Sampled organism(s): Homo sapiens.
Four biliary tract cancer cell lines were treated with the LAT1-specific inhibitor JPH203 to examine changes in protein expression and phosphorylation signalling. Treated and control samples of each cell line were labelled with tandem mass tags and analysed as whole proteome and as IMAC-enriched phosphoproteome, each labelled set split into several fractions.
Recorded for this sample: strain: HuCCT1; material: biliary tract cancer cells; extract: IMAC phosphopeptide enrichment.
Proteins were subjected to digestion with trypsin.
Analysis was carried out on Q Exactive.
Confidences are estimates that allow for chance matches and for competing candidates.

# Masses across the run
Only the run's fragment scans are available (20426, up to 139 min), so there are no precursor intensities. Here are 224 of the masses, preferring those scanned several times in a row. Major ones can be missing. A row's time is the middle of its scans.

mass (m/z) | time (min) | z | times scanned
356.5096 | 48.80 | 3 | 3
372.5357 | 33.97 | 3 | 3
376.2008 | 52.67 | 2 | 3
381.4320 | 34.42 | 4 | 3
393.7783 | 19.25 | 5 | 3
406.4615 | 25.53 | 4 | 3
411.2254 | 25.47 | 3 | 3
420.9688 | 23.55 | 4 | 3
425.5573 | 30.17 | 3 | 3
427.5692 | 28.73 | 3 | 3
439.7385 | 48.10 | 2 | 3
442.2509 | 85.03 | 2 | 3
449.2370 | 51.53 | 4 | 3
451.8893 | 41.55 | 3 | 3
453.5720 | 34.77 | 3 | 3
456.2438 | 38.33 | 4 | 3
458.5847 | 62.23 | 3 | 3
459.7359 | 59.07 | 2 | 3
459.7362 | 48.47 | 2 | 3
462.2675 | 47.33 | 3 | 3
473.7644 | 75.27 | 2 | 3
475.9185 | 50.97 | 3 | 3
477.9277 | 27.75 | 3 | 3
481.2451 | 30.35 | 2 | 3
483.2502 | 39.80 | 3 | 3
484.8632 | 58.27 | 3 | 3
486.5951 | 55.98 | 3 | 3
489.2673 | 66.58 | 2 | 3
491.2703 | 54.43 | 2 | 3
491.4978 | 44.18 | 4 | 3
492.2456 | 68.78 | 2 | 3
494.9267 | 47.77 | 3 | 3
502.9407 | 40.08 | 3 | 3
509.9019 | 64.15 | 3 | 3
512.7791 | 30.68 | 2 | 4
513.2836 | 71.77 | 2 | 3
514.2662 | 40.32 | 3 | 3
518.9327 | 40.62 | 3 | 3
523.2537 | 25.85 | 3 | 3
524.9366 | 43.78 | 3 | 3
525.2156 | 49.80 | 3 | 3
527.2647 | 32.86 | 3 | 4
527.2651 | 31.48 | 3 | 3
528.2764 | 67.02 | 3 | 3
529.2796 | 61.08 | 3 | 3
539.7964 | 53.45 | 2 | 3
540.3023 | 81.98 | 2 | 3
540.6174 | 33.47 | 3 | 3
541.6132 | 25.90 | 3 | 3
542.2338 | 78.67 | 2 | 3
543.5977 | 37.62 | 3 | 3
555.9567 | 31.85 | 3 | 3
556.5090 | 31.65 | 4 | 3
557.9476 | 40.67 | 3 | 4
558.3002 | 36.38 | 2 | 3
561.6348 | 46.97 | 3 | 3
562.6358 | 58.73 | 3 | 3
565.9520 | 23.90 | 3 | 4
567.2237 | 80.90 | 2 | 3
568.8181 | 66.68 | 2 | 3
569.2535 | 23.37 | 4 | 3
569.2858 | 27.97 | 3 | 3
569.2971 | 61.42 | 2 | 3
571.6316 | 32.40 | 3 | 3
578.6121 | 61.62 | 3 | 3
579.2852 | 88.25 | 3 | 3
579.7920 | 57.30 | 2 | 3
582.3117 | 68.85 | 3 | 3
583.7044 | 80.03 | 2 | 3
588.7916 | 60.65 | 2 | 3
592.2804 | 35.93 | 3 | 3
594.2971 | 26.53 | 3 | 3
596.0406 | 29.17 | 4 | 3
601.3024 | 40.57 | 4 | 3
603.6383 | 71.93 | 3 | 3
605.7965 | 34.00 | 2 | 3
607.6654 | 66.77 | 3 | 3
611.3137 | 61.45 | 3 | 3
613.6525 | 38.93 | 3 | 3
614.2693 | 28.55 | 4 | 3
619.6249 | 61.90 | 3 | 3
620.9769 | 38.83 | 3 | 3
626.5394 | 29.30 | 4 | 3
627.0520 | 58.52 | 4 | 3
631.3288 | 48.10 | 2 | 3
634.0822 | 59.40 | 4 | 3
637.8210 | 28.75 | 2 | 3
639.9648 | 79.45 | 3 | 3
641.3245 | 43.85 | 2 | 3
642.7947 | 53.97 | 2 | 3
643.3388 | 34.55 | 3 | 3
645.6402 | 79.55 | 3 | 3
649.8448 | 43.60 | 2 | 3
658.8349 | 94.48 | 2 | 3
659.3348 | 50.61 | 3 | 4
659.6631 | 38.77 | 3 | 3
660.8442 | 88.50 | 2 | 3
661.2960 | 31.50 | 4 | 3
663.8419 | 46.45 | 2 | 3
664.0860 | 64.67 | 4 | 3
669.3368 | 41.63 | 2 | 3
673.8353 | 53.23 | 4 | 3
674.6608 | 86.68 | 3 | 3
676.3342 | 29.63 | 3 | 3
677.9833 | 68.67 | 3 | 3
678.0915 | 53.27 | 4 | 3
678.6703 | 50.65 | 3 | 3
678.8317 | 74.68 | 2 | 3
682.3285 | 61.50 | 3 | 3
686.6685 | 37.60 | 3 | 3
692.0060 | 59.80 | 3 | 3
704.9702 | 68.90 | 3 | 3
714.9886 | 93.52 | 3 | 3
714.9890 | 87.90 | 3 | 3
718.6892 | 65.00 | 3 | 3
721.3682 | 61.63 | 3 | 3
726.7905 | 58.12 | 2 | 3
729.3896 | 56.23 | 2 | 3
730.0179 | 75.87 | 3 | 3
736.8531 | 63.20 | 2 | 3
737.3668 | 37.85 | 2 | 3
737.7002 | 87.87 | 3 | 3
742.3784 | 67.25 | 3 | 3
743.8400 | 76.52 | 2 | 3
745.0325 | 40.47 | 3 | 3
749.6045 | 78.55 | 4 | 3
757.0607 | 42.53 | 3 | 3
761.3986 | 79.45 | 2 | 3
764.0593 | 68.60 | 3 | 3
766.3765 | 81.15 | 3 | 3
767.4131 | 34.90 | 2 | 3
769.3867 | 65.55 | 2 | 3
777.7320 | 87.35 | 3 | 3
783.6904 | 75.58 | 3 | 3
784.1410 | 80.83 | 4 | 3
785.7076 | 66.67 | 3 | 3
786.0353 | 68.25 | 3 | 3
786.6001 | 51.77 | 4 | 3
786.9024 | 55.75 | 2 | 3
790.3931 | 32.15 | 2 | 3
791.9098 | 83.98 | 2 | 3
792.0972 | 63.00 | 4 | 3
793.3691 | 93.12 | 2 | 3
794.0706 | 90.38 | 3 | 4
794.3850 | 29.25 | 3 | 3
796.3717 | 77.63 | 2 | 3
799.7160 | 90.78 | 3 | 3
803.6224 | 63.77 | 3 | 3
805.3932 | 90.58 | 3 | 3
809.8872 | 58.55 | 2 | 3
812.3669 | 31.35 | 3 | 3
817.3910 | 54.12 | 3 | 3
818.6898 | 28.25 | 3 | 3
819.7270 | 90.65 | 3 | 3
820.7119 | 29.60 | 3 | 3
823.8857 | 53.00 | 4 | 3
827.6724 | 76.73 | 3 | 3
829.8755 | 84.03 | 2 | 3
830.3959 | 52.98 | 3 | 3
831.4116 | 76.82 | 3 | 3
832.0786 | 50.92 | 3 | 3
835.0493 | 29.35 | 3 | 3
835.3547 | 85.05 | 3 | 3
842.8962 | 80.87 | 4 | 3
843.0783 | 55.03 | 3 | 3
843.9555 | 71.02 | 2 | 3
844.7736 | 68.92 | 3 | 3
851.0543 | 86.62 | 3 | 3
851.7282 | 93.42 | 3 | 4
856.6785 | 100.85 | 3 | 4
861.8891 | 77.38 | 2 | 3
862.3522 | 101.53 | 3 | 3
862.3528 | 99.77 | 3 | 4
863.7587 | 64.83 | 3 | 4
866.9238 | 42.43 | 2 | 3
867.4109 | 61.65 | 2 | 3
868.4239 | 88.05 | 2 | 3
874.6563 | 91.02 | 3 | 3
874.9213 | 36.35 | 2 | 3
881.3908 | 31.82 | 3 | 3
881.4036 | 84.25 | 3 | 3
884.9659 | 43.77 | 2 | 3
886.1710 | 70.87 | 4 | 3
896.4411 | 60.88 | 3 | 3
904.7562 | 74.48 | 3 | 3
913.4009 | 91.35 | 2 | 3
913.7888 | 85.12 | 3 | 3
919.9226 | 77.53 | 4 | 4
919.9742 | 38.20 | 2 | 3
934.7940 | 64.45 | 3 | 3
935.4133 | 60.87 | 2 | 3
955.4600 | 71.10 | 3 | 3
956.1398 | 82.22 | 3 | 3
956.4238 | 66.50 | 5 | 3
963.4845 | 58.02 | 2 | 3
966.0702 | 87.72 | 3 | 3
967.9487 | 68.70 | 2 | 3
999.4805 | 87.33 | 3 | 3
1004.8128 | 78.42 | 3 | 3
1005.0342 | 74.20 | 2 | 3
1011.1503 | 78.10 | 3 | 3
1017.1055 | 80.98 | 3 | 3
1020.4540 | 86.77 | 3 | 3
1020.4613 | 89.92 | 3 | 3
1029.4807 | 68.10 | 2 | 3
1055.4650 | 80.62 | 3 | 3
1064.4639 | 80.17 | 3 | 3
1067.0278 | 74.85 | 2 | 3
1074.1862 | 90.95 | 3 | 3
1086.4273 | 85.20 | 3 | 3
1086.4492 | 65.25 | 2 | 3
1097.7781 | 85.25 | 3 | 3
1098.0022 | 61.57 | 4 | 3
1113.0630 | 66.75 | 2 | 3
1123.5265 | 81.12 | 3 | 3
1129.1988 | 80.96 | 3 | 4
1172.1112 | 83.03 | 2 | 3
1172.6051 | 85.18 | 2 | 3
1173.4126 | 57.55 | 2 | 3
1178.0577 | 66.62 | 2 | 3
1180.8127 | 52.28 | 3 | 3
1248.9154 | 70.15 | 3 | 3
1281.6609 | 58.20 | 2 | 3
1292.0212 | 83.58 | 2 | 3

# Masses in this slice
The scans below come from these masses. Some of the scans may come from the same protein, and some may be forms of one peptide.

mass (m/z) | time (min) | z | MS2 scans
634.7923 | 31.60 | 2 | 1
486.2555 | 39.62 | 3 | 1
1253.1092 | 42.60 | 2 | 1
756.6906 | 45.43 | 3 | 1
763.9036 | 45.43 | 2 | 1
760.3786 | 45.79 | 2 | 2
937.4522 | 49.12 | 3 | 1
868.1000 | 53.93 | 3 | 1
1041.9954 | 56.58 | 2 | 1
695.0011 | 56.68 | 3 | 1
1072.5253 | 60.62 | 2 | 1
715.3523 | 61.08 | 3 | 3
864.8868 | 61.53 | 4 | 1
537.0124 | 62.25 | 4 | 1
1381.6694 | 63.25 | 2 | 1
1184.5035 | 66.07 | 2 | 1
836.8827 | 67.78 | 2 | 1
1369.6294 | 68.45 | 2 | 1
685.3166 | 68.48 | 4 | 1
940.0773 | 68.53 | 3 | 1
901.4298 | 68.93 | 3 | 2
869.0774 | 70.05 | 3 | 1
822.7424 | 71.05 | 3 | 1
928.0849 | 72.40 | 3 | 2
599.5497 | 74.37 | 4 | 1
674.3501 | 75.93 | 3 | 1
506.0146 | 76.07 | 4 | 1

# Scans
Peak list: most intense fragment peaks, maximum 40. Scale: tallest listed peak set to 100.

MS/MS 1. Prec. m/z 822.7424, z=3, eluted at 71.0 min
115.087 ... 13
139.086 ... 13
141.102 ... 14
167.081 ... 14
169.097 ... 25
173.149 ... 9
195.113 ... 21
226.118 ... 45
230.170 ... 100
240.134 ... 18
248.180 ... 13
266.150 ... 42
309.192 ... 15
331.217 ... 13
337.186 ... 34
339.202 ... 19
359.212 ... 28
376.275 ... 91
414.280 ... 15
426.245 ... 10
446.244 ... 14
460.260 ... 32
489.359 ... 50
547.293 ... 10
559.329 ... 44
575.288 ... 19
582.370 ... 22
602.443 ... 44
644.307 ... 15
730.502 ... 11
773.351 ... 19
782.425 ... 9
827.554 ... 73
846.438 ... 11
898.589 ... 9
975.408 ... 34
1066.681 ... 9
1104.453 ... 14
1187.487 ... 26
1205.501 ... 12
Ranking:
* (tmt)-ESES(ph)ESDETPPAAPQLIK(tmt): medium, 75%
* (tmt)-ESESES(ph)DETPPAAPQLIK(tmt): very low, 20%
The peaks do not settle the modification site.
Source protein: H/ACA ribonucleoprotein complex subunit DKC1 (DKC1, O60832)
Assigned peaks for the first candidate:
376.28 y1
489.36 y2
602.44 y3
730.50 y4
827.55 y5
414.28 y5++
898.59 y6
1066.68 y8
582.37 y9++
359.21 b1
446.24 b2
575.29 b3
644.31 b4-H3PO4
773.35 b5-H3PO4
975.41 b7-H3PO4
1104.45 b8-H3PO4
1205.50 b9-H3PO4
331.22 a1
547.29 a3
141.10 internal-PA-CO
169.10 internal-PA
195.11 internal-PP
226.12 internal-PQ
240.13 internal-PAA
266.15 internal-PPA
337.19 internal-PPAA
339.20 internal-PQL
230.17 tag ion

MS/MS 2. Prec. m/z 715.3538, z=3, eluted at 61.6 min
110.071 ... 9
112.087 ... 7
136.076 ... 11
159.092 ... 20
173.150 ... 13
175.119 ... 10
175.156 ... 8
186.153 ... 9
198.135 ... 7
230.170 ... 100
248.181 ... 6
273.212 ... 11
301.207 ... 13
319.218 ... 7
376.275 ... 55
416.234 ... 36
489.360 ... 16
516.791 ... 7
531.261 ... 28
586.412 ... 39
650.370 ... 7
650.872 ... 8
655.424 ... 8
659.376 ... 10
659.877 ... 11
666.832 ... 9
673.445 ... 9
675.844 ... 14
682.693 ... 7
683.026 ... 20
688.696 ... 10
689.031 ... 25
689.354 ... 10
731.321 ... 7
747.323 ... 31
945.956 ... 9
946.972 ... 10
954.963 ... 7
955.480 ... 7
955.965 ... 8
Ranking:
* (tmt)-ADDTDS(ph)QSWRSPLK(tmt): low, 40%
* (tmt)-ADDTDSQS(ph)WRSPLK(tmt): very low, 30%
* (tmt)-ADDTDSQSWRS(ph)PLK(tmt): very low, 20%
* (tmt)-ADDT(ph)DSQSWRSPLK(tmt): very low, 5%
The peaks do not settle the modification site.
Source protein: Isoform 8 of Filamin-B (FLNB, O75369-8)
Assigned peaks for the first candidate:
376.28 y1
489.36 y2
586.41 y3
673.45 y4
301.21 b1
416.23 b2
531.26 b3
650.37 y9-H3PO4++
273.21 a1
682.69 p-H3PO4+++
112.09 immonium R-NH3
159.09 immonium W
230.17 tag ion
650.87 y9-H3PO4++ isotope

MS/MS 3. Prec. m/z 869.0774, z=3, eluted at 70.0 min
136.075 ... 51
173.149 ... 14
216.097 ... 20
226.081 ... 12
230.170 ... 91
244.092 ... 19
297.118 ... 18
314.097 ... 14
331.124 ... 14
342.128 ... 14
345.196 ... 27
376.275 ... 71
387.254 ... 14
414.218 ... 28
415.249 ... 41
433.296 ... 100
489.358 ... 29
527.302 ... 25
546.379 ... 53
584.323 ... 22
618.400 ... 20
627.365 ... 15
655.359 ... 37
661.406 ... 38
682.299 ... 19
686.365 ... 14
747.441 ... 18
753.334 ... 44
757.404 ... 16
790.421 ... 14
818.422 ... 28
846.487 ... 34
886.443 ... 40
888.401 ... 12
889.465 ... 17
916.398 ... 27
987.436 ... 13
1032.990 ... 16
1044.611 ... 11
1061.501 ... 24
Ranking:
* (tmt)-DS(ph)LGAYASQDANEQGQDLGK(tmt): high, 99%
Source protein: 182 kDa tankyrase-1-binding protein (TNKS1BP1, Q9C0C2)
Assigned peaks:
376.28 y1
433.30 y2
546.38 y3
661.41 y4
846.49 y6
345.20 b1
682.30 b4
753.33 b5
916.40 b6
987.44 b7
414.22 b2-H3PO4
527.30 b3-H3PO4
584.32 b4-H3PO4
655.36 b5-H3PO4
818.42 b6-H3PO4
889.47 b7-H3PO4
888.40 a6
216.10 internal-SQ
244.09 internal-QD
331.12 internal-SQD
136.08 immonium Y
230.17 tag ion

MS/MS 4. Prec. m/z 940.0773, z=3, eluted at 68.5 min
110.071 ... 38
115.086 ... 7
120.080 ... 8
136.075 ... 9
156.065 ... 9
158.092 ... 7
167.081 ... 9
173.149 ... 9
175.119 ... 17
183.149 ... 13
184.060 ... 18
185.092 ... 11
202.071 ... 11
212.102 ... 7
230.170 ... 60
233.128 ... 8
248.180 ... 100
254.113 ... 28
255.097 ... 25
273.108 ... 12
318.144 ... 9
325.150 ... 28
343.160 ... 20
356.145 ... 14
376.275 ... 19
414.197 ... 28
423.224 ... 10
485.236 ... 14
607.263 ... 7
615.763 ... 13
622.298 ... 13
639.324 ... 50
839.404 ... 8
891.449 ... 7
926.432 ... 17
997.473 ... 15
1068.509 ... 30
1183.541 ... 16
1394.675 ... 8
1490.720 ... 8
Ranking:
* (ac)-AASAAAASAAAASAASGS(ph)PGPGEGS(ph)AGGEK(tmt): very low, 30%
* (ac)-AASAAAAS(ph)AAAASAASGSPGPGEGS(ph)AGGEK(tmt): very low, 5%
* (ac)-AASAAAASAAAAS(ph)AASGSPGPGEGS(ph)AGGEK(tmt): very low, 5%
The peaks do not settle the modification site.
Source protein: Transcription intermediary factor 1-beta (TRIM28, Q13263), if the peptide is right
Assigned peaks for the first candidate:
376.28 y1
185.09 b2
343.16 b4
414.20 b5
485.24 b6
167.08 b2-H2O
254.11 b3-H2O
325.15 b4-H2O
212.10 internal-GPG
230.17 tag ion

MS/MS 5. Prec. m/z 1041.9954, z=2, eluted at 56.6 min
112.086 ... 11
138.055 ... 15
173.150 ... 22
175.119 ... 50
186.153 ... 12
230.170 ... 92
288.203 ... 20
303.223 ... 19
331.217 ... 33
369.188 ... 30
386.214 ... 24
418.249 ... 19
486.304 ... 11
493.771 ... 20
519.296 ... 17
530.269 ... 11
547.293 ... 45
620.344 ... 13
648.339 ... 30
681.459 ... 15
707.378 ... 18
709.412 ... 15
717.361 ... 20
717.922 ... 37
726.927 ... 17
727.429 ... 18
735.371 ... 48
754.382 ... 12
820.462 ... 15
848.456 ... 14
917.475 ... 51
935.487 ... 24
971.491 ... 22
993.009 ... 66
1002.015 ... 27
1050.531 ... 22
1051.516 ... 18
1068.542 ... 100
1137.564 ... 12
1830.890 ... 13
Ranking:
* (tmt)-TSETSIS(ph)PPGSSIGSPNR: high, 98%
Source protein: Actin-binding LIM protein 3 (ABLIM3, O94929)
Assigned peaks:
175.12 y1
386.21 y3
530.27 y5
971.49 y10
1068.54 y11
331.22 b1
418.25 b2
547.29 b3
648.34 b4
735.37 b5
848.46 b6
369.19 y3-NH3
1050.53 y11-H2O
1051.52 y11-NH3
1137.56 y12-H3PO4
717.36 b5-H2O
917.48 b7-H3PO4
303.22 a1
519.30 a3
620.34 a4
707.38 a5
820.46 a6
993.01 p-H3PO4++
112.09 immonium R-NH3
230.17 tag ion

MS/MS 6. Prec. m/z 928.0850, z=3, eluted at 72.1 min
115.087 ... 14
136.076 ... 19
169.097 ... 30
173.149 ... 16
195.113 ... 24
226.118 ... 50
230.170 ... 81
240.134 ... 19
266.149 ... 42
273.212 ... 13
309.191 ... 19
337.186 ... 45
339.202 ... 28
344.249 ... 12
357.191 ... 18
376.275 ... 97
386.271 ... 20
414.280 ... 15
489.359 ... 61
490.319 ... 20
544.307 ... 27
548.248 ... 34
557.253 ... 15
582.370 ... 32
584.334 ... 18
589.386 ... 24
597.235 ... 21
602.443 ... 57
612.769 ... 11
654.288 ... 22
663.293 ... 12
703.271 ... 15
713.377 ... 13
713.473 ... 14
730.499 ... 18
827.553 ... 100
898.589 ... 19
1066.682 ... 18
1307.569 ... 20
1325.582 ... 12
Ranking:
* (tmt)-RES(ph)ESES(ph)DET(ph)PPAAPQLIK(tmt): low, 55%
* (tmt)-RES(ph)ES(ph)ESDET(ph)PPAAPQLIK(tmt): very low, 25%
* (tmt)-RES(ph)ES(ph)ES(ph)DETPPAAPQLIK(tmt): very low, 10%
The peaks do not settle the modification site.
Source protein: H/ACA ribonucleoprotein complex subunit DKC1 (DKC1, O60832)
Assigned peaks for the first candidate:
376.28 y1
489.36 y2
602.44 y3
730.50 y4
827.55 y5
414.28 y5++
898.59 y6
1066.68 y8
582.37 y9++
386.27 b1
713.47 y4-NH3
584.33 b3-H3PO4
713.38 b4-H3PO4
357.19 b4-H3PO4++
169.10 internal-PA
195.11 internal-PP
226.12 internal-PQ
240.13 internal-PAA
266.15 internal-PPA
337.19 internal-PPAA
339.20 internal-PQL
230.17 tag ion

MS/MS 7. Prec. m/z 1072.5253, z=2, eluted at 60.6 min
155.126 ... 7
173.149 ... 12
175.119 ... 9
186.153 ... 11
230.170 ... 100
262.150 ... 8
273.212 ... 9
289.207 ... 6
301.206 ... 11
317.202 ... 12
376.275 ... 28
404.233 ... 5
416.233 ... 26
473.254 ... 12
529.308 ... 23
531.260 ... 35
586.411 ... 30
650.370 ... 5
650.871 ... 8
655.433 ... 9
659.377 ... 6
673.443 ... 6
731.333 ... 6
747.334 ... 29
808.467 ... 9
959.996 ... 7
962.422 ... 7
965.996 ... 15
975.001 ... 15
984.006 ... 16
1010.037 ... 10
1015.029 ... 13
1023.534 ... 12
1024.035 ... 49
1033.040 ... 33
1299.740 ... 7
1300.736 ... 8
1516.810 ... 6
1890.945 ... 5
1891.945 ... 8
Ranking:
* (tmt)-ADDTDSQS(ph)WRSPLK(tmt): low, 55%
* (tmt)-ADDTDSQSWRS(ph)PLK(tmt): very low, 35%
The peaks do not settle the modification site.
Source protein: Isoform 8 of Filamin-B (FLNB, O75369-8)
Assigned peaks for the first candidate:
376.28 y1
586.41 y3
673.44 y4
301.21 b1
416.23 b2
531.26 b3
747.33 b5
962.42 b7
655.43 y4-H2O
1299.74 y9-H3PO4
650.37 y9-H3PO4++
273.21 a1
1023.53 p-H3PO4++
230.17 tag ion
650.87 y9-H3PO4++ isotope
1300.74 y9-H3PO4 isotope

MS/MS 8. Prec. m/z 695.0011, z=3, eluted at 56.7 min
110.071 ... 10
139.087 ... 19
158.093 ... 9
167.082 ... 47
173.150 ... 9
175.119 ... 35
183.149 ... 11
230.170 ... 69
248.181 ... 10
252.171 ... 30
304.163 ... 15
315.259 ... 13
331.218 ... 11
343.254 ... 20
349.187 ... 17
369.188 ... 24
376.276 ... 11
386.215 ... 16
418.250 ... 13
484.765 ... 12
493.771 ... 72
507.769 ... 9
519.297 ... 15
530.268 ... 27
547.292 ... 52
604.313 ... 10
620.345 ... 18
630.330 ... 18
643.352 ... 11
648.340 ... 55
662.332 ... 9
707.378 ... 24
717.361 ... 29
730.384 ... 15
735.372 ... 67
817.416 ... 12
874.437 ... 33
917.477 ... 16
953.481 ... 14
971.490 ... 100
Same neutral mass as scan 5, in a different charge state and at about the same time. Recurring here: that scan's b2, b3, b4, b5, y1, y3, y5 and y10.
Ranking:
* (tmt)-TSETSIS(ph)PPGSSIGSPNR: high, 99%
Source protein: Actin-binding LIM protein 3 (ABLIM3, O94929)
Assigned peaks:
175.12 y1
386.22 y3
530.27 y5
643.35 y6
730.38 y7
817.42 y8
874.44 y9
971.49 y10
331.22 b1
418.25 b2
547.29 b3
648.34 b4
735.37 b5
158.09 y1-NH3
369.19 y3-NH3
953.48 y10-H2O
630.33 b4-H2O
717.36 b5-H2O
917.48 b7-H3PO4
519.30 a3
620.35 a4
707.38 a5
230.17 tag ion

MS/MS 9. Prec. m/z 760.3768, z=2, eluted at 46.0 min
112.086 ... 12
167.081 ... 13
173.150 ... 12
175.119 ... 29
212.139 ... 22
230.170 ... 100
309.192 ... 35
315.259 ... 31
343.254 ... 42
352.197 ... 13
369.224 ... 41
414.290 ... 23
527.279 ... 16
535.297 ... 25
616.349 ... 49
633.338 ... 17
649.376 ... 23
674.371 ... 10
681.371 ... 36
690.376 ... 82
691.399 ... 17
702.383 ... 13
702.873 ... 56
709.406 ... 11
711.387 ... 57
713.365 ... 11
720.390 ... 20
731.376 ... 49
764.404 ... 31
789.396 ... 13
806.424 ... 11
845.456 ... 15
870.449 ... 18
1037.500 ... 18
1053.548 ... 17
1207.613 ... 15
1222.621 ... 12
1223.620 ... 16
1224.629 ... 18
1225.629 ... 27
Ranking:
* (tmt)-LASDDRPS(ph)PPR: high, 99%
Source protein: RNA-binding protein 10 (RBM10, P98175)
Assigned peaks:
175.12 y1
369.22 y3
343.25 b1
414.29 b2
616.35 b4
731.38 b5
352.20 y3-NH3
535.30 y5-H3PO4
691.40 y6-H3PO4
806.42 y7-H3PO4
713.37 b5-H2O
870.45 b6-NH3
1053.55 b8-H3PO4
527.28 b8-H3PO4++
315.26 a1
711.39 p-H3PO4++
112.09 immonium R-NH3
230.17 tag ion

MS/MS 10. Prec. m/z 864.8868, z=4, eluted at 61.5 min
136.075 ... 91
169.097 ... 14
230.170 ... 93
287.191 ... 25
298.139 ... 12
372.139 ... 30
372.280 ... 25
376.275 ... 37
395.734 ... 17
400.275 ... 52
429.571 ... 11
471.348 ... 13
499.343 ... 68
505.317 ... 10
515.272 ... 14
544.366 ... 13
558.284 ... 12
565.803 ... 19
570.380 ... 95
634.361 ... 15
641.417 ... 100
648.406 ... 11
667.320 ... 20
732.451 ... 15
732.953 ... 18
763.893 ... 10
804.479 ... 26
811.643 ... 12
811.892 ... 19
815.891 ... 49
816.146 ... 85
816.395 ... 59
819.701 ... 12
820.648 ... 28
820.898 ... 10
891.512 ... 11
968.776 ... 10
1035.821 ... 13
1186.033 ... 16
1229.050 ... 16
Ranking:
* (tmt)-GLVAAYSGES(ph)DS(ph)EEEQERGGPEREEK(tmt): fairly high, 85%
* (tmt)-GLVAAYS(ph)GES(ph)DSEEEQERGGPEREEK(tmt): very low, 5%
* (tmt)-GLVAAYS(ph)GESDS(ph)EEEQERGGPEREEK(tmt): very low, 5%
The peaks do not settle the modification site.
Source protein: RNA-binding protein 10 (RBM10, P98175)
Assigned peaks for the first candidate:
376.28 y1
505.32 y2
634.36 y3
395.73 y4++
565.80 y8++
429.57 y9+++
515.27 y11+++
558.28 y12+++
287.19 b1
400.28 b2
499.34 b3
570.38 b4
641.42 b5
804.48 b6
891.51 b7
763.89 y11-NH3++
372.28 a2
471.35 a3
136.08 immonium Y
230.17 tag ion

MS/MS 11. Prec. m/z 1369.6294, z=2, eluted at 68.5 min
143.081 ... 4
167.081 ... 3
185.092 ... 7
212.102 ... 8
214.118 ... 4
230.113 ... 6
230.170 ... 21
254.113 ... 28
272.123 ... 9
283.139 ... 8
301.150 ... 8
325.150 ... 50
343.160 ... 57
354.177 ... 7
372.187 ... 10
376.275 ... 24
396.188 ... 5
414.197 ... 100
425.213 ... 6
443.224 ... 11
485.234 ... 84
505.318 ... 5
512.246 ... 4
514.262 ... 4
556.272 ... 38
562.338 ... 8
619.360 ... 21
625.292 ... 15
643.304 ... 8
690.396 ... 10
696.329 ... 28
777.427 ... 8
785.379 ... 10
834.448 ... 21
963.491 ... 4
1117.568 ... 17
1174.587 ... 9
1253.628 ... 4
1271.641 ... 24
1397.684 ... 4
Ranking:
* (ac)-AASAAAASAAAASAASGS(ph)PGPGEGSAGGEK(tmt): fairly high, 95%
Source protein: Transcription intermediary factor 1-beta (TRIM28, Q13263)
Assigned peaks:
376.28 y1
505.32 y2
562.34 y3
619.36 y4
690.40 y5
777.43 y6
834.45 y7
963.49 y8
1117.57 y10
1174.59 y11
1271.64 y12
185.09 b2
272.12 b3
343.16 b4
414.20 b5
485.23 b6
556.27 b7
643.30 b8
785.38 b10
1253.63 y12-H2O
1397.68 y14-H3PO4
167.08 b2-H2O
254.11 b3-H2O
325.15 b4-H2O
396.19 b5-H2O
625.29 b8-H2O
696.33 b9-H2O
143.08 internal-AA
212.10 internal-GPG
214.12 internal-AAA
230.11 internal-ASA
301.15 internal-ASAA
230.17 tag ion

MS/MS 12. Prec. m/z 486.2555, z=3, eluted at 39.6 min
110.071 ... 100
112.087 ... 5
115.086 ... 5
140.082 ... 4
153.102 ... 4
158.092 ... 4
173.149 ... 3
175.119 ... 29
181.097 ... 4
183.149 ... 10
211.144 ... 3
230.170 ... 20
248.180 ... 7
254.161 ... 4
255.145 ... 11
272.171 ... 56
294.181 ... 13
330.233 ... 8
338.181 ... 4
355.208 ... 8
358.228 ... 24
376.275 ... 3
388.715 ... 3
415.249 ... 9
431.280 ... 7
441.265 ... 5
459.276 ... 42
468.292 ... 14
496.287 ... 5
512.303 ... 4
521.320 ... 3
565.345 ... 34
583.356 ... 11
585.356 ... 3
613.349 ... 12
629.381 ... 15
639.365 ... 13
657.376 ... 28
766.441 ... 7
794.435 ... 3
Ranking:
* (tmt)-QTPTHPLT(ph)PR: high, 99%
Source protein: Origin recognition complex subunit 1 (ORC1, Q13415)
Assigned peaks:
175.12 y1
272.17 y2
358.23 b1
459.28 b2
657.38 b4
794.44 b5
158.09 y1-NH3
254.16 y2-H2O
255.15 y2-NH3
355.21 y3-H3PO4
468.29 y4-H3PO4
565.35 y5-H3PO4
441.27 b2-H2O
639.37 b4-H2O
388.72 b5-H2O++
330.23 a1
431.28 a2
629.38 a4
766.44 a5
183.15 internal-PL-CO
211.14 internal-PL
110.07 immonium H
112.09 immonium R-NH3
230.17 tag ion

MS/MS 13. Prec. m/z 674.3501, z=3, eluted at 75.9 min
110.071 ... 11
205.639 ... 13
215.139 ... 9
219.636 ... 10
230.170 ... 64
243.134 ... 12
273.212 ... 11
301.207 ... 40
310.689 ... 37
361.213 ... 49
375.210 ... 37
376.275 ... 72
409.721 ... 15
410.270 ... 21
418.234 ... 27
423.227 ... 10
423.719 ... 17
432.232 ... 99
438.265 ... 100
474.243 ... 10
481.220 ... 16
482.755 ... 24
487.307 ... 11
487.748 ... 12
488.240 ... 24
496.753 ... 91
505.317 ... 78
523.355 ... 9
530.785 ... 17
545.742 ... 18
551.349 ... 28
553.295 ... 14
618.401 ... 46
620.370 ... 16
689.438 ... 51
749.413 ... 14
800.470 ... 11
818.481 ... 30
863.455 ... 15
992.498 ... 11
Ranking:
* (tmt)-AHLS(ph)ENELEALEK(tmt): high, 99%
Source protein: RNA-binding protein 10 (RBM10, P98175)
Assigned peaks:
376.28 y1
505.32 y2
618.40 y3
689.44 y4
818.48 y5
301.21 b1
438.27 b2
219.64 b2++
551.35 b3
481.22 b6++
545.74 b7++
487.31 y2-H2O
800.47 y5-H2O
620.37 b4-H3PO4
310.69 b4-H3PO4++
749.41 b5-H3PO4
375.21 b5-H3PO4++
863.46 b6-H3PO4
432.23 b6-H3PO4++
992.50 b7-H3PO4
496.75 b7-H3PO4++
553.30 b8-H3PO4++
273.21 a1
410.27 a2
523.36 a3
215.14 internal-EL-CO
243.13 internal-EL
110.07 immonium H
230.17 tag ion

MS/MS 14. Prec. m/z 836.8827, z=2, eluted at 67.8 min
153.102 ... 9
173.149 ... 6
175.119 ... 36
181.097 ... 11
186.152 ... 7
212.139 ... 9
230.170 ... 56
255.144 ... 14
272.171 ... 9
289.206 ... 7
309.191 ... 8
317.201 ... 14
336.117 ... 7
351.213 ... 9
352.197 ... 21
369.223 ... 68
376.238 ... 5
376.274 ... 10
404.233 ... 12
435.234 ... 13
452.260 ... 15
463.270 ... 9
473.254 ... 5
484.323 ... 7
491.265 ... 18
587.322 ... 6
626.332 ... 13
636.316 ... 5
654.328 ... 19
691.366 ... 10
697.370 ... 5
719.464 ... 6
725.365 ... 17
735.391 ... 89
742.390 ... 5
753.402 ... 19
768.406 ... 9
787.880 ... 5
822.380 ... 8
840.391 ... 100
Ranking:
* (tmt)-SSSYADPWT(ph)PPR: high, 99%
Source protein: Actin-binding LIM protein 3 (ABLIM3, O94929)
Assigned peaks:
175.12 y1
272.17 y2
369.22 y3
317.20 b1
404.23 b2
491.27 b3
654.33 b4
725.37 b5
840.39 b6
255.14 y2-NH3
351.21 y3-H2O
352.20 y3-NH3
452.26 y4-H3PO4
735.39 y6-H3PO4
473.25 b3-H2O
636.32 b4-H2O
822.38 b6-H2O
289.21 a1
376.24 a2
463.27 a3
626.33 a4
697.37 a5
230.17 tag ion

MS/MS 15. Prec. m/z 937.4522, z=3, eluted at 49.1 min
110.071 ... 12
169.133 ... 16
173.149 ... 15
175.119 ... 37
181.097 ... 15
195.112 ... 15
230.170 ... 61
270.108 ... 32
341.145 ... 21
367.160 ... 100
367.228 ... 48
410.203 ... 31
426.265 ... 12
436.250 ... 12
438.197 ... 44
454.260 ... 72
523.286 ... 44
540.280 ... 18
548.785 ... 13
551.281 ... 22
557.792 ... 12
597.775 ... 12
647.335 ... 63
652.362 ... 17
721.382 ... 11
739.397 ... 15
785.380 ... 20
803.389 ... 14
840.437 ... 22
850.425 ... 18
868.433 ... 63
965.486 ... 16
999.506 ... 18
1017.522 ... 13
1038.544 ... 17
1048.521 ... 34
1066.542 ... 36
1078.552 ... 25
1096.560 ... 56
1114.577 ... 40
Ranking:
* (tmt)-HSPTSEPTPPGDALPPVSS(ph)PHTHR: fairly high, 85%
* (tmt)-HSPTSEPTPPGDALPPVS(ph)SPHTHR: very low, 10%
The peaks do not settle the modification site.
Source protein: Epidermal growth factor receptor kinase substrate 8-like protein 2 (EPS8L2, Q9H6S3)
Assigned peaks for the first candidate:
175.12 y1
647.34 y5
597.78 y10++
367.23 b1
454.26 b2
652.36 b4
739.40 b5
868.43 b6
965.49 b7
1066.54 b8
803.39 y7-H3PO4
999.51 y9-H3PO4
1096.56 y10-H3PO4
548.79 y10-H3PO4++
436.25 b2-H2O
721.38 b5-H2O
850.43 b6-H2O
1048.52 b8-H2O
426.27 a2
840.44 a6
1038.54 a8
195.11 internal-PP
270.11 internal-PGD
341.15 internal-PGDA
367.16 internal-PPGD
438.20 internal-PPGDA
551.28 internal-PPGDAL
110.07 immonium H
230.17 tag ion

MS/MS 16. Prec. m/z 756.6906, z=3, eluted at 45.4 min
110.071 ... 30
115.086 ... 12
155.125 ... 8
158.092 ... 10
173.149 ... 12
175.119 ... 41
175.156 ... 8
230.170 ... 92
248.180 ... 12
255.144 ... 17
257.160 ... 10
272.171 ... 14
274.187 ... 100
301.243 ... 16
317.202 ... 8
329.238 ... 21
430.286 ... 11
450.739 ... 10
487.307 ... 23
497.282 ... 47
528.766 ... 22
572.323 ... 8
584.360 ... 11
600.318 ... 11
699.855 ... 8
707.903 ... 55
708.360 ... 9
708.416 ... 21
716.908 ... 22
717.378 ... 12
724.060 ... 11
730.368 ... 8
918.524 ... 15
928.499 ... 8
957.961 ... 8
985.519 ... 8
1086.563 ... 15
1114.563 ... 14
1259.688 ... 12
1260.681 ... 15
Ranking:
* (tmt)-SGPESGRSS(ph)PYHSQLDVR: medium, 65%
* (tmt)-SGPESGRS(ph)SPYHSQLDVR: very low, 20%
The peaks do not settle the modification site.
Source protein: Actin-binding LIM protein 3 (ABLIM3, O94929)
Assigned peaks for the first candidate:
175.12 y1
274.19 y2
1114.56 y9
317.20 b1
600.32 b4
450.74 b7++
158.09 y1-NH3
257.16 y2-NH3
528.77 b9-H3PO4++
572.32 a4
110.07 immonium H
230.17 tag ion

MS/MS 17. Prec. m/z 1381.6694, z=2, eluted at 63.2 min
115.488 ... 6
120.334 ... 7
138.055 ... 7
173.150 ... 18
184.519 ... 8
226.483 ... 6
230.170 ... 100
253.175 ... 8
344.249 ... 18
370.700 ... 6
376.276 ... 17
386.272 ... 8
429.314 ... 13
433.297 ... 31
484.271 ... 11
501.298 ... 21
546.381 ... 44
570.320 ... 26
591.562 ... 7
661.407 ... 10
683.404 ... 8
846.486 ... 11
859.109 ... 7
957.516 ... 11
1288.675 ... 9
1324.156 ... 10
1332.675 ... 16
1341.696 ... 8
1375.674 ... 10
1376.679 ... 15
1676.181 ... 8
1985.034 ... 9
Ranking:
* (tmt)-RDS(ph)LGAYASQDANEQGQDLGK(tmt) at M+1: medium, 65%
* (tmt)-RDSLGAYAS(ph)QDANEQGQDLGK(tmt) at M+1: very low, 30%
The peaks do not settle the modification site.
Source protein: 182 kDa tankyrase-1-binding protein (TNKS1BP1, Q9C0C2)
Assigned peaks for the first candidate:
376.28 y1
433.30 y2
546.38 y3
661.41 y4
846.49 y6
1288.68 y10
386.27 b1
501.30 b2
957.52 y7-NH3
484.27 b2-NH3
570.32 b3-H3PO4
683.40 b4-H3PO4
1375.67 b11-H3PO4
230.17 tag ion
1376.68 b11-H3PO4 isotope

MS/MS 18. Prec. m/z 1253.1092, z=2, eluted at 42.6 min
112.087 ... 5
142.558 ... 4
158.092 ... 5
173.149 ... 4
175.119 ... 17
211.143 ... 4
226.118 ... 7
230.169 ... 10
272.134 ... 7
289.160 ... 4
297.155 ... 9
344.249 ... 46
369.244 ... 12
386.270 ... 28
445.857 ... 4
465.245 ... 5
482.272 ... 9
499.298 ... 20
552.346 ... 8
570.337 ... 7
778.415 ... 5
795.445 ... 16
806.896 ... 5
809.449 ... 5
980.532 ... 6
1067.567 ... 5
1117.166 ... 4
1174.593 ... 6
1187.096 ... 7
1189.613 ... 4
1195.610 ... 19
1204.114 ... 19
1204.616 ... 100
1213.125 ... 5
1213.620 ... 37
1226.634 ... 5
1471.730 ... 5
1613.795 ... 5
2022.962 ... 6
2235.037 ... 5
Ranking:
* (tmt)-RPS(ph)QEQSASASSGQPQAPLNR: fairly high, 90%
Source protein: FK506-binding protein 15 (FKBP15, Q5T1M5)
Assigned peaks:
175.12 y1
289.16 y2
499.30 y4
570.34 y5
795.45 y7
980.53 y9
1067.57 y10
386.27 b1
158.09 y1-NH3
272.13 y2-NH3
482.27 y4-NH3
778.42 y7-NH3
552.35 b3-H3PO4
809.45 b5-H3PO4
806.90 b14-H3PO4++
1204.11 p-H3PO4++
297.16 internal-PQA
112.09 immonium R-NH3
230.17 tag ion

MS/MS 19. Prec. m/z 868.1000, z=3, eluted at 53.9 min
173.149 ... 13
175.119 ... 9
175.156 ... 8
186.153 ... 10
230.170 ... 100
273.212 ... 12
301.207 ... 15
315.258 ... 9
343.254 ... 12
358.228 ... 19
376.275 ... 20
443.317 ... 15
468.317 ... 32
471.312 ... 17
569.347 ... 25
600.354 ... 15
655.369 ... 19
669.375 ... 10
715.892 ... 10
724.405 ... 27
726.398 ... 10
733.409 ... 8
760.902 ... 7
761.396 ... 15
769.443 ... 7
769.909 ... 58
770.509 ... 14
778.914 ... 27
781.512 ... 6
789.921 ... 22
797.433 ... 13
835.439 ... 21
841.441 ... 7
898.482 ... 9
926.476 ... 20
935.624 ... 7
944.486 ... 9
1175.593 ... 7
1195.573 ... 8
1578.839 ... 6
Ranking:
* (tmt)-AGLES(ph)GAEPGDGDSDTTK(tmt)K(tmt): high, 99%
Source protein: H/ACA ribonucleoprotein complex subunit DKC1 (DKC1, O60832)
Assigned peaks:
376.28 y1
935.62 y4
468.32 y4++
569.35 y6++
655.37 y8++
1578.84 y11
789.92 y11++
301.21 b1
358.23 b2
471.31 b3
600.35 b4
669.38 b5-H3PO4
726.40 b6-H3PO4
797.43 b7-H3PO4
926.48 b8-H3PO4
1195.57 b11-H3PO4
273.21 a1
443.32 a3
835.44 p-H3PO4+++
230.17 tag ion

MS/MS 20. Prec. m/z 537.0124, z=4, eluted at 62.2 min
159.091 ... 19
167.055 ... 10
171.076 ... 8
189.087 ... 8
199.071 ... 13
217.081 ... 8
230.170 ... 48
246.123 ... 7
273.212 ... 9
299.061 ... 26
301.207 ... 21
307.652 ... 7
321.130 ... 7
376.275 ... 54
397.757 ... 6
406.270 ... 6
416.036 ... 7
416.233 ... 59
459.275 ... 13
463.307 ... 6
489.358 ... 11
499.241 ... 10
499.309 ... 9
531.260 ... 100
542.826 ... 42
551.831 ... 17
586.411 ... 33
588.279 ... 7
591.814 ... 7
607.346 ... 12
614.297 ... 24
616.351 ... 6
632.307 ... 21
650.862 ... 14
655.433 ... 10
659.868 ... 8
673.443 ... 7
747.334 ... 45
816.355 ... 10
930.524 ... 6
Ranking:
* (tmt)-ADDTDSQSWRS(ph)PLK(tmt) at M+1: low, 50%
* (tmt)-ADDTDSQ(deam)S(ph)WRSPLK(tmt): low, 40%
* (tmt)-ADDTDSQS(ph)WRSPLK(tmt) at M+1: very low, 5%
Source protein: Isoform 8 of Filamin-B (FLNB, O75369-8)
Assigned peaks for the first candidate:
376.28 y1
489.36 y2
586.41 y3
591.81 y7++
301.21 b1
416.23 b2
531.26 b3
632.31 b4
747.33 b5
655.43 y4-H3PO4
406.27 y5-H3PO4++
499.31 y6-H3PO4++
542.83 y7-H3PO4++
614.30 b4-H2O
816.36 b6-H2O
273.21 a1
189.09 internal-DT-CO
199.07 internal-DT-H2O
217.08 internal-DT
159.09 immonium W
230.17 tag ion

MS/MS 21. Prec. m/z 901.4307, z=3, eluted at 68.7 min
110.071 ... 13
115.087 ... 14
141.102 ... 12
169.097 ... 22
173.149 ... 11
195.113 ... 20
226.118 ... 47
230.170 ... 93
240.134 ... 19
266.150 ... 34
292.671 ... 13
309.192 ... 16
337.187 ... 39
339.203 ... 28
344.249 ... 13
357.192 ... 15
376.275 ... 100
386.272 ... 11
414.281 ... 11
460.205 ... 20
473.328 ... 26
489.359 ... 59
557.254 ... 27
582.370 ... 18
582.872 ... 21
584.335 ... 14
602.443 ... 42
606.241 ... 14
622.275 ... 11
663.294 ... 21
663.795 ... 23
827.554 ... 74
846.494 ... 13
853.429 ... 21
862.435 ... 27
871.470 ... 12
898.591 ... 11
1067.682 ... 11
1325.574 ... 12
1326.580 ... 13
Ranking:
* (tmt)-RES(ph)ESES(ph)DETPPAAPQLIK(tmt): low, 60%
* (tmt)-RES(ph)ES(ph)ESDETPPAAPQLIK(tmt): very low, 30%
* (tmt)-RES(ph)ESESDET(ph)PPAAPQLIK(tmt): very low, 5%
The peaks do not settle the modification site.
Source protein: H/ACA ribonucleoprotein complex subunit DKC1 (DKC1, O60832)
Assigned peaks for the first candidate:
376.28 y1
489.36 y2
602.44 y3
827.55 y5
414.28 y5++
898.59 y6
582.37 y9++
386.27 b1
584.34 b3-H3PO4
292.67 b3-H3PO4++
357.19 b4-H3PO4++
606.24 b8-H3PO4++
240.13 internal-PAA
266.15 internal-PPA
337.19 internal-PPAA
339.20 internal-PQL
230.17 tag ion
582.87 y9++ isotope

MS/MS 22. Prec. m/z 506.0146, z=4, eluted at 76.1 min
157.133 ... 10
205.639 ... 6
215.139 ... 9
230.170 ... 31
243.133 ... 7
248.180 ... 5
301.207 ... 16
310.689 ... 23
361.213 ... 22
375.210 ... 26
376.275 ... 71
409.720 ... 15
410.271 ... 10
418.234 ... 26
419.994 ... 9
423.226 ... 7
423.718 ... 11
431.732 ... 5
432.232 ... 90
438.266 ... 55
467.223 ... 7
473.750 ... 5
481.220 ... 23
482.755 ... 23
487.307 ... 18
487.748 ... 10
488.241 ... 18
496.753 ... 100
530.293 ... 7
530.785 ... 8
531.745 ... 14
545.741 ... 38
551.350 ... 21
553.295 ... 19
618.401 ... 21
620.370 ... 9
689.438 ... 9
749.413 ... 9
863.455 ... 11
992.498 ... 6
Same neutral mass as scan 13, at another charge and at about the same time. Shared peaks include scan 13's b1, b2, b3, b6++, b7++, y1, y3 and y4.
Ranking:
* (tmt)-AHLS(ph)ENELEALEK(tmt): high, 99%
Source protein: RNA-binding protein 10 (RBM10, P98175)
Assigned peaks:
376.28 y1
618.40 y3
689.44 y4
301.21 b1
438.27 b2
551.35 b3
481.22 b6++
545.74 b7++
487.31 y2-H2O
620.37 b4-H3PO4
310.69 b4-H3PO4++
749.41 b5-H3PO4
375.21 b5-H3PO4++
863.46 b6-H3PO4
432.23 b6-H3PO4++
992.50 b7-H3PO4
496.75 b7-H3PO4++
553.30 b8-H3PO4++
410.27 a2
215.14 internal-EL-CO
243.13 internal-EL
230.17 tag ion

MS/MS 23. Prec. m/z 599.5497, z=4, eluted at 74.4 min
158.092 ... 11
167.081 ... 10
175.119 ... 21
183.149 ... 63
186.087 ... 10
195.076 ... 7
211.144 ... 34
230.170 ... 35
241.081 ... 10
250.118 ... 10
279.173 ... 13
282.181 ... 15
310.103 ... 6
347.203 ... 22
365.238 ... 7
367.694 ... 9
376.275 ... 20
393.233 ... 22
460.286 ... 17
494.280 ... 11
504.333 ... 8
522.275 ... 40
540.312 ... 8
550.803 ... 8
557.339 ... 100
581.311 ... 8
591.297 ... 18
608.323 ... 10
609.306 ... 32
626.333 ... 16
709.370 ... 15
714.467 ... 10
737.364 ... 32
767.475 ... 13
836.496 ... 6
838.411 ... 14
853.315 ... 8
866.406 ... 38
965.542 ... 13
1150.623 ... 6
Ranking:
* (tmt)-YESQEPLAGQES(ph)PLPLATR: high, 99%
Source protein: 182 kDa tankyrase-1-binding protein (TNKS1BP1, Q9C0C2)
Assigned peaks:
175.12 y1
347.20 y3
460.29 y4
557.34 y5
279.17 y5++
767.48 y7
393.23 b1
522.28 b2
609.31 b3
737.36 b4
866.41 b5
158.09 y1-NH3
540.31 y5-NH3
836.50 y8-H3PO4
965.54 y9-H3PO4
1150.62 y11-H3PO4
591.30 b3-H2O
365.24 a1
494.28 a2
581.31 a3
709.37 a4
838.41 a5
183.15 internal-PL-CO
186.09 internal-GQ
211.14 internal-PL
282.18 internal-PLA
230.17 tag ion

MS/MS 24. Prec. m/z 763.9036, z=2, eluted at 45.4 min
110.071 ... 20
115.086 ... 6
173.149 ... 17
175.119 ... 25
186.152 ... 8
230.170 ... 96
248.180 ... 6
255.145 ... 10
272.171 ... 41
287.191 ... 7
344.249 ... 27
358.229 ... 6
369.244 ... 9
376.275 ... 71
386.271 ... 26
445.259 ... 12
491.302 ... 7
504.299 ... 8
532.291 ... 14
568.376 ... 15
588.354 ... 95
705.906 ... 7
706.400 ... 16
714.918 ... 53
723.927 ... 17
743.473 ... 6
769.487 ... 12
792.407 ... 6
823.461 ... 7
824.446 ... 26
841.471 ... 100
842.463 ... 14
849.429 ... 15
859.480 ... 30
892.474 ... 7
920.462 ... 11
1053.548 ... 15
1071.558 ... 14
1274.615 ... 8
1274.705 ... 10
Ranking:
* (tmt)-RIS(ph)SADPDK(tmt): medium, 65%
* (tmt)-RISS(ph)ADPDK(tmt): very low, 30%
The peaks do not settle the modification site.
Source protein: Kinesin-like protein KIF20B (KIF20B, Q96Q89)
Assigned peaks for the first candidate:
376.28 y1
491.30 y2
588.35 y3
386.27 b1
568.38 b3-H3PO4
841.47 b6-H3PO4
1053.55 b8-H3PO4
714.92 p-H3PO4++
230.17 tag ion

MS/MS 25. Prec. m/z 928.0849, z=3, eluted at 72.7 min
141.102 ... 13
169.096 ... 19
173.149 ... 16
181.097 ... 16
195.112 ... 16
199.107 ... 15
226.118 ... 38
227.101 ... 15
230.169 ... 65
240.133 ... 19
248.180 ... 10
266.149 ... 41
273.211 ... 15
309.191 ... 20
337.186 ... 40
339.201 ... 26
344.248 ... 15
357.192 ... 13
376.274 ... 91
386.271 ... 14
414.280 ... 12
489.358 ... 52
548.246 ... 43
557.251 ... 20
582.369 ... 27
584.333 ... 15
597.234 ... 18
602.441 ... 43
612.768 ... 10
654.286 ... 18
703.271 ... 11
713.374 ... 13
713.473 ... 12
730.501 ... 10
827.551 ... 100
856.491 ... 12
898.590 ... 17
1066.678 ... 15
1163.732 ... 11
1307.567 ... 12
Ranking:
* (tmt)-RES(ph)ESES(ph)DET(ph)PPAAPQLIK(tmt): low, 55%
* (tmt)-RES(ph)ES(ph)ESDET(ph)PPAAPQLIK(tmt): very low, 25%
* (tmt)-RES(ph)ES(ph)ES(ph)DETPPAAPQLIK(tmt): very low, 15%
The peaks do not settle the modification site.
Source protein: H/ACA ribonucleoprotein complex subunit DKC1 (DKC1, O60832)
Assigned peaks for the first candidate:
376.27 y1
489.36 y2
602.44 y3
730.50 y4
827.55 y5
414.28 y5++
898.59 y6
1066.68 y8
1163.73 y9
582.37 y9++
386.27 b1
713.47 y4-NH3
584.33 b3-H3PO4
713.37 b4-H3PO4
357.19 b4-H3PO4++
141.10 internal-PA-CO
169.10 internal-PA
195.11 internal-PP
226.12 internal-PQ
240.13 internal-PAA
266.15 internal-PPA
337.19 internal-PPAA
339.20 internal-PQL
230.17 tag ion

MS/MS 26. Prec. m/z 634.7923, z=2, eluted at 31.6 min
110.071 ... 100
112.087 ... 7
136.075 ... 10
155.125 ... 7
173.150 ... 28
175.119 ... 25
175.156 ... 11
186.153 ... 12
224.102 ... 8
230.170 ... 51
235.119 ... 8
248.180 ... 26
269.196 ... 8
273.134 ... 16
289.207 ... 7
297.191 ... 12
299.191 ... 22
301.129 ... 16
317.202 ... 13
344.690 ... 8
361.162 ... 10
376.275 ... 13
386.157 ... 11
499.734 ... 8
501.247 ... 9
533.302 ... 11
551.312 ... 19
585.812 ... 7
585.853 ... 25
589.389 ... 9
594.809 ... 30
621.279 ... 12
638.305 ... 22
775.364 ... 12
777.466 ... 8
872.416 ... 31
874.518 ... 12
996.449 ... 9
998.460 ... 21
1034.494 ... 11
Ranking:
* (tmt)-S(ph)PHHYYR: high, 99%
Source protein: Actin-binding LIM protein 3 (ABLIM3, O94929)
Assigned peaks:
175.12 y1
501.25 y3
638.31 y4
775.36 y5
872.42 y6
621.28 y4-NH3
533.30 b3-H3PO4
110.07 immonium H
112.09 immonium R-NH3
136.08 immonium Y
230.17 tag ion

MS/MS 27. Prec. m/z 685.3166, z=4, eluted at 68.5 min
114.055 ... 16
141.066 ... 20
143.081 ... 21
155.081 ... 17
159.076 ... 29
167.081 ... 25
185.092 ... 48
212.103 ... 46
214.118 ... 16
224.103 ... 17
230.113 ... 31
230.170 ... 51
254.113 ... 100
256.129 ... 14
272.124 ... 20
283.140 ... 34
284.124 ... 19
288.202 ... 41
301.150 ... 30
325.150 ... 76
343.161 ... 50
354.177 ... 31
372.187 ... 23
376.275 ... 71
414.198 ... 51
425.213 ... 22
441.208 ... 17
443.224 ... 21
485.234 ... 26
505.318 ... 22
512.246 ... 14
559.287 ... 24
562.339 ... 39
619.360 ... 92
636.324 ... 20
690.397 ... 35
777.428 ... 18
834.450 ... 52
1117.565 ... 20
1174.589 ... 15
Ranking:
* (ac)-AASAAAASAAAASAASGS(ph)PGPGEGSAGGEK(tmt): very low, 35%
* (ac)-AASAAAAS(ph)AAAASAASGSPGPGEGSAGGEK(tmt): very low, 35%
* (ac)-AASAAAASAAAAS(ph)AASGSPGPGEGSAGGEK(tmt): very low, 15%
* (ac)-AASAAAASAAAASAAS(ph)GSPGPGEGSAGGEK(tmt): very low, 10%
The peaks do not settle the modification site.
Source protein: Transcription intermediary factor 1-beta (TRIM28, Q13263)
Assigned peaks for the first candidate:
376.28 y1
505.32 y2
562.34 y3
619.36 y4
690.40 y5
777.43 y6
834.45 y7
1117.57 y10
559.29 y10++
1174.59 y11
636.32 y12++
114.06 b1
185.09 b2
272.12 b3
343.16 b4
414.20 b5
485.23 b6
167.08 b2-H2O
254.11 b3-H2O
325.15 b4-H2O
141.07 internal-AS-H2O
143.08 internal-AA
155.08 internal-PG
159.08 internal-AS
212.10 internal-GPG
214.12 internal-AAA
230.11 internal-ASA
284.12 internal-PGE
301.15 internal-ASAA
230.17 tag ion

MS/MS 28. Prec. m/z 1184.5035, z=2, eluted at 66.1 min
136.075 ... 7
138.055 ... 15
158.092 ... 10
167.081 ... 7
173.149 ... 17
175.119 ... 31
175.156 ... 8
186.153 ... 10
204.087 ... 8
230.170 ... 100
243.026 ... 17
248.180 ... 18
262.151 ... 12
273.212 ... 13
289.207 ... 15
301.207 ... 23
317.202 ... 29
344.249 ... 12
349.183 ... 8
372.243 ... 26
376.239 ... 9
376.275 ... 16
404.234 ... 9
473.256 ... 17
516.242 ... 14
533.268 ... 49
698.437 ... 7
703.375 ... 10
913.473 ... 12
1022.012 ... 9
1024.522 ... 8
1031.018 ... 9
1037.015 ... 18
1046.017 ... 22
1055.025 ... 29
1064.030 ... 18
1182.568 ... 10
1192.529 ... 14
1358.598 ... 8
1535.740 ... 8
Ranking:
* (tmt)-SSS(ph)M(ox)S(ph)SLTGAYTSGIPSSSR: very low, 25%
* (tmt)-SSS(ph)M(ox)SS(ph)LTGAYTSGIPSSSR: very low, 25%
* (tmt)-SSS(ph)M(ox)SSLT(ph)GAYTSGIPSSSR: very low, 15%
* (tmt)-SSSM(ox)S(ph)SLT(ph)GAYTSGIPSSSR: very low, 5%
The peaks do not settle the modification site.
Source protein: Nuclear envelope pore membrane protein POM 121C (POM121C, A8CG34), if the peptide is right
Assigned peaks for the first candidate:
175.12 y1
262.15 y2
349.18 y3
533.27 y5
703.38 y7
1182.57 y12
317.20 b1
404.23 b2
158.09 y1-NH3
516.24 y5-NH3
473.26 b3-H3PO4
289.21 a1
376.24 a2
136.08 immonium Y
230.17 tag ion

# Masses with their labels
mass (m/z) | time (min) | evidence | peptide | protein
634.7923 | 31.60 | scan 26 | (tmt)-S(ph)PHHYYR | ABLIM3
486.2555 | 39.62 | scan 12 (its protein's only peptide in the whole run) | (tmt)-QTPTHPLT(ph)PR | ORC1 (rests on one peptide)
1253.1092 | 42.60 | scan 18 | (tmt)-RPS(ph)QEQSASASSGQPQAPLNR | FKBP15
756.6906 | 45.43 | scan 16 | (tmt)-SGPESGRSS(ph)PYHSQLDVR (site uncertain) | ABLIM3
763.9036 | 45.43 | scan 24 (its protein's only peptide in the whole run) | (tmt)-RIS(ph)SADPDK(tmt) (site uncertain) | KIF20B (rests on one peptide)
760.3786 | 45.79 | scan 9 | (tmt)-LASDDRPS(ph)PPR | RBM10
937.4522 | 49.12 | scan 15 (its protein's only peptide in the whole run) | (tmt)-HSPTSEPTPPGDALPPVSS(ph)PHTHR (site uncertain) | EPS8L2 (rests on one peptide)
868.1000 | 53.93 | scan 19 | (tmt)-AGLES(ph)GAEPGDGDSDTTK(tmt)K(tmt) | DKC1
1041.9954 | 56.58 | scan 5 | (tmt)-TSETSIS(ph)PPGSSIGSPNR | ABLIM3
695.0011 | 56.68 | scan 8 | (tmt)-TSETSIS(ph)PPGSSIGSPNR | ABLIM3
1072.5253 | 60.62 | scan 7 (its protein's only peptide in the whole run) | (tmt)-ADDTDSQS(ph)WRSPLK(tmt) (site uncertain) | FLNB (rests on one peptide)
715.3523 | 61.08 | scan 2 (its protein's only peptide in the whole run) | (tmt)-ADDTDS(ph)QSWRSPLK(tmt) (site uncertain) | FLNB (rests on one peptide)
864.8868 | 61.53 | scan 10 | (tmt)-GLVAAYSGES(ph)DS(ph)EEEQERGGPEREEK(tmt) (site uncertain) | RBM10
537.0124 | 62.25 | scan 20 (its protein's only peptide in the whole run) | (tmt)-ADDTDSQSWRS(ph)PLK(tmt) at M+1 (modification uncertain) | FLNB (rests on one peptide)
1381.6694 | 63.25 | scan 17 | (tmt)-RDS(ph)LGAYASQDANEQGQDLGK(tmt) at M+1 (site uncertain) | TNKS1BP1
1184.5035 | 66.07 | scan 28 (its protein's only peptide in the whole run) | (tmt)-SSS(ph)M(ox)S(ph)SLTGAYTSGIPSSSR (only a guess) | POM121C, if the peptide is right (rests on one peptide)
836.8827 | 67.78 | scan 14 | (tmt)-SSSYADPWT(ph)PPR | ABLIM3
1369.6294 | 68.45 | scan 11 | (ac)-AASAAAASAAAASAASGS(ph)PGPGEGSAGGEK(tmt) | TRIM28
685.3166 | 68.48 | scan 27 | (ac)-AASAAAASAAAASAASGS(ph)PGPGEGSAGGEK(tmt) (site uncertain) | TRIM28
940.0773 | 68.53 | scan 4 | (ac)-AASAAAASAAAASAASGS(ph)PGPGEGS(ph)AGGEK(tmt) (only a guess) | TRIM28, if the peptide is right
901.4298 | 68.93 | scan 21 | (tmt)-RES(ph)ESES(ph)DETPPAAPQLIK(tmt) (site uncertain) | DKC1
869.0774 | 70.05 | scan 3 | (tmt)-DS(ph)LGAYASQDANEQGQDLGK(tmt) | TNKS1BP1
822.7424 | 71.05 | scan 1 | (tmt)-ESES(ph)ESDETPPAAPQLIK(tmt) (site uncertain) | DKC1
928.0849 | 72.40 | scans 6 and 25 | (tmt)-RES(ph)ESES(ph)DET(ph)PPAAPQLIK(tmt) (site uncertain) | DKC1
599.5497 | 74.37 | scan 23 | (tmt)-YESQEPLAGQES(ph)PLPLATR | TNKS1BP1
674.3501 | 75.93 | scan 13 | (tmt)-AHLS(ph)ENELEALEK(tmt) | RBM10
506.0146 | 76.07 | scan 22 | (tmt)-AHLS(ph)ENELEALEK(tmt) | RBM10

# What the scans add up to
- Scans 1, 6, 19, 21 and 25: 3 peptides of H/ACA ribonucleoprotein complex subunit DKC1 (DKC1, O60832). These scans cover residues 449-467 and 481-499 of its 514 residues.
- Scans 3, 17 and 23: 3 peptides of 182 kDa tankyrase-1-binding protein (TNKS1BP1, Q9C0C2). These scans cover residues 590-608 and 891-911 of its 1729 residues.
- Scans 5, 8, 14, 16 and 26: 4 peptides of Actin-binding LIM protein 3 (ABLIM3, O94929). These scans cover residues 276-293, 394-418 and 535-546 of its 683 residues.
- Scans 9, 10, 13 and 22: 3 peptides of RNA-binding protein 10 (RBM10, P98175). These scans cover residues 716-752 and 794-806 of its 930 residues.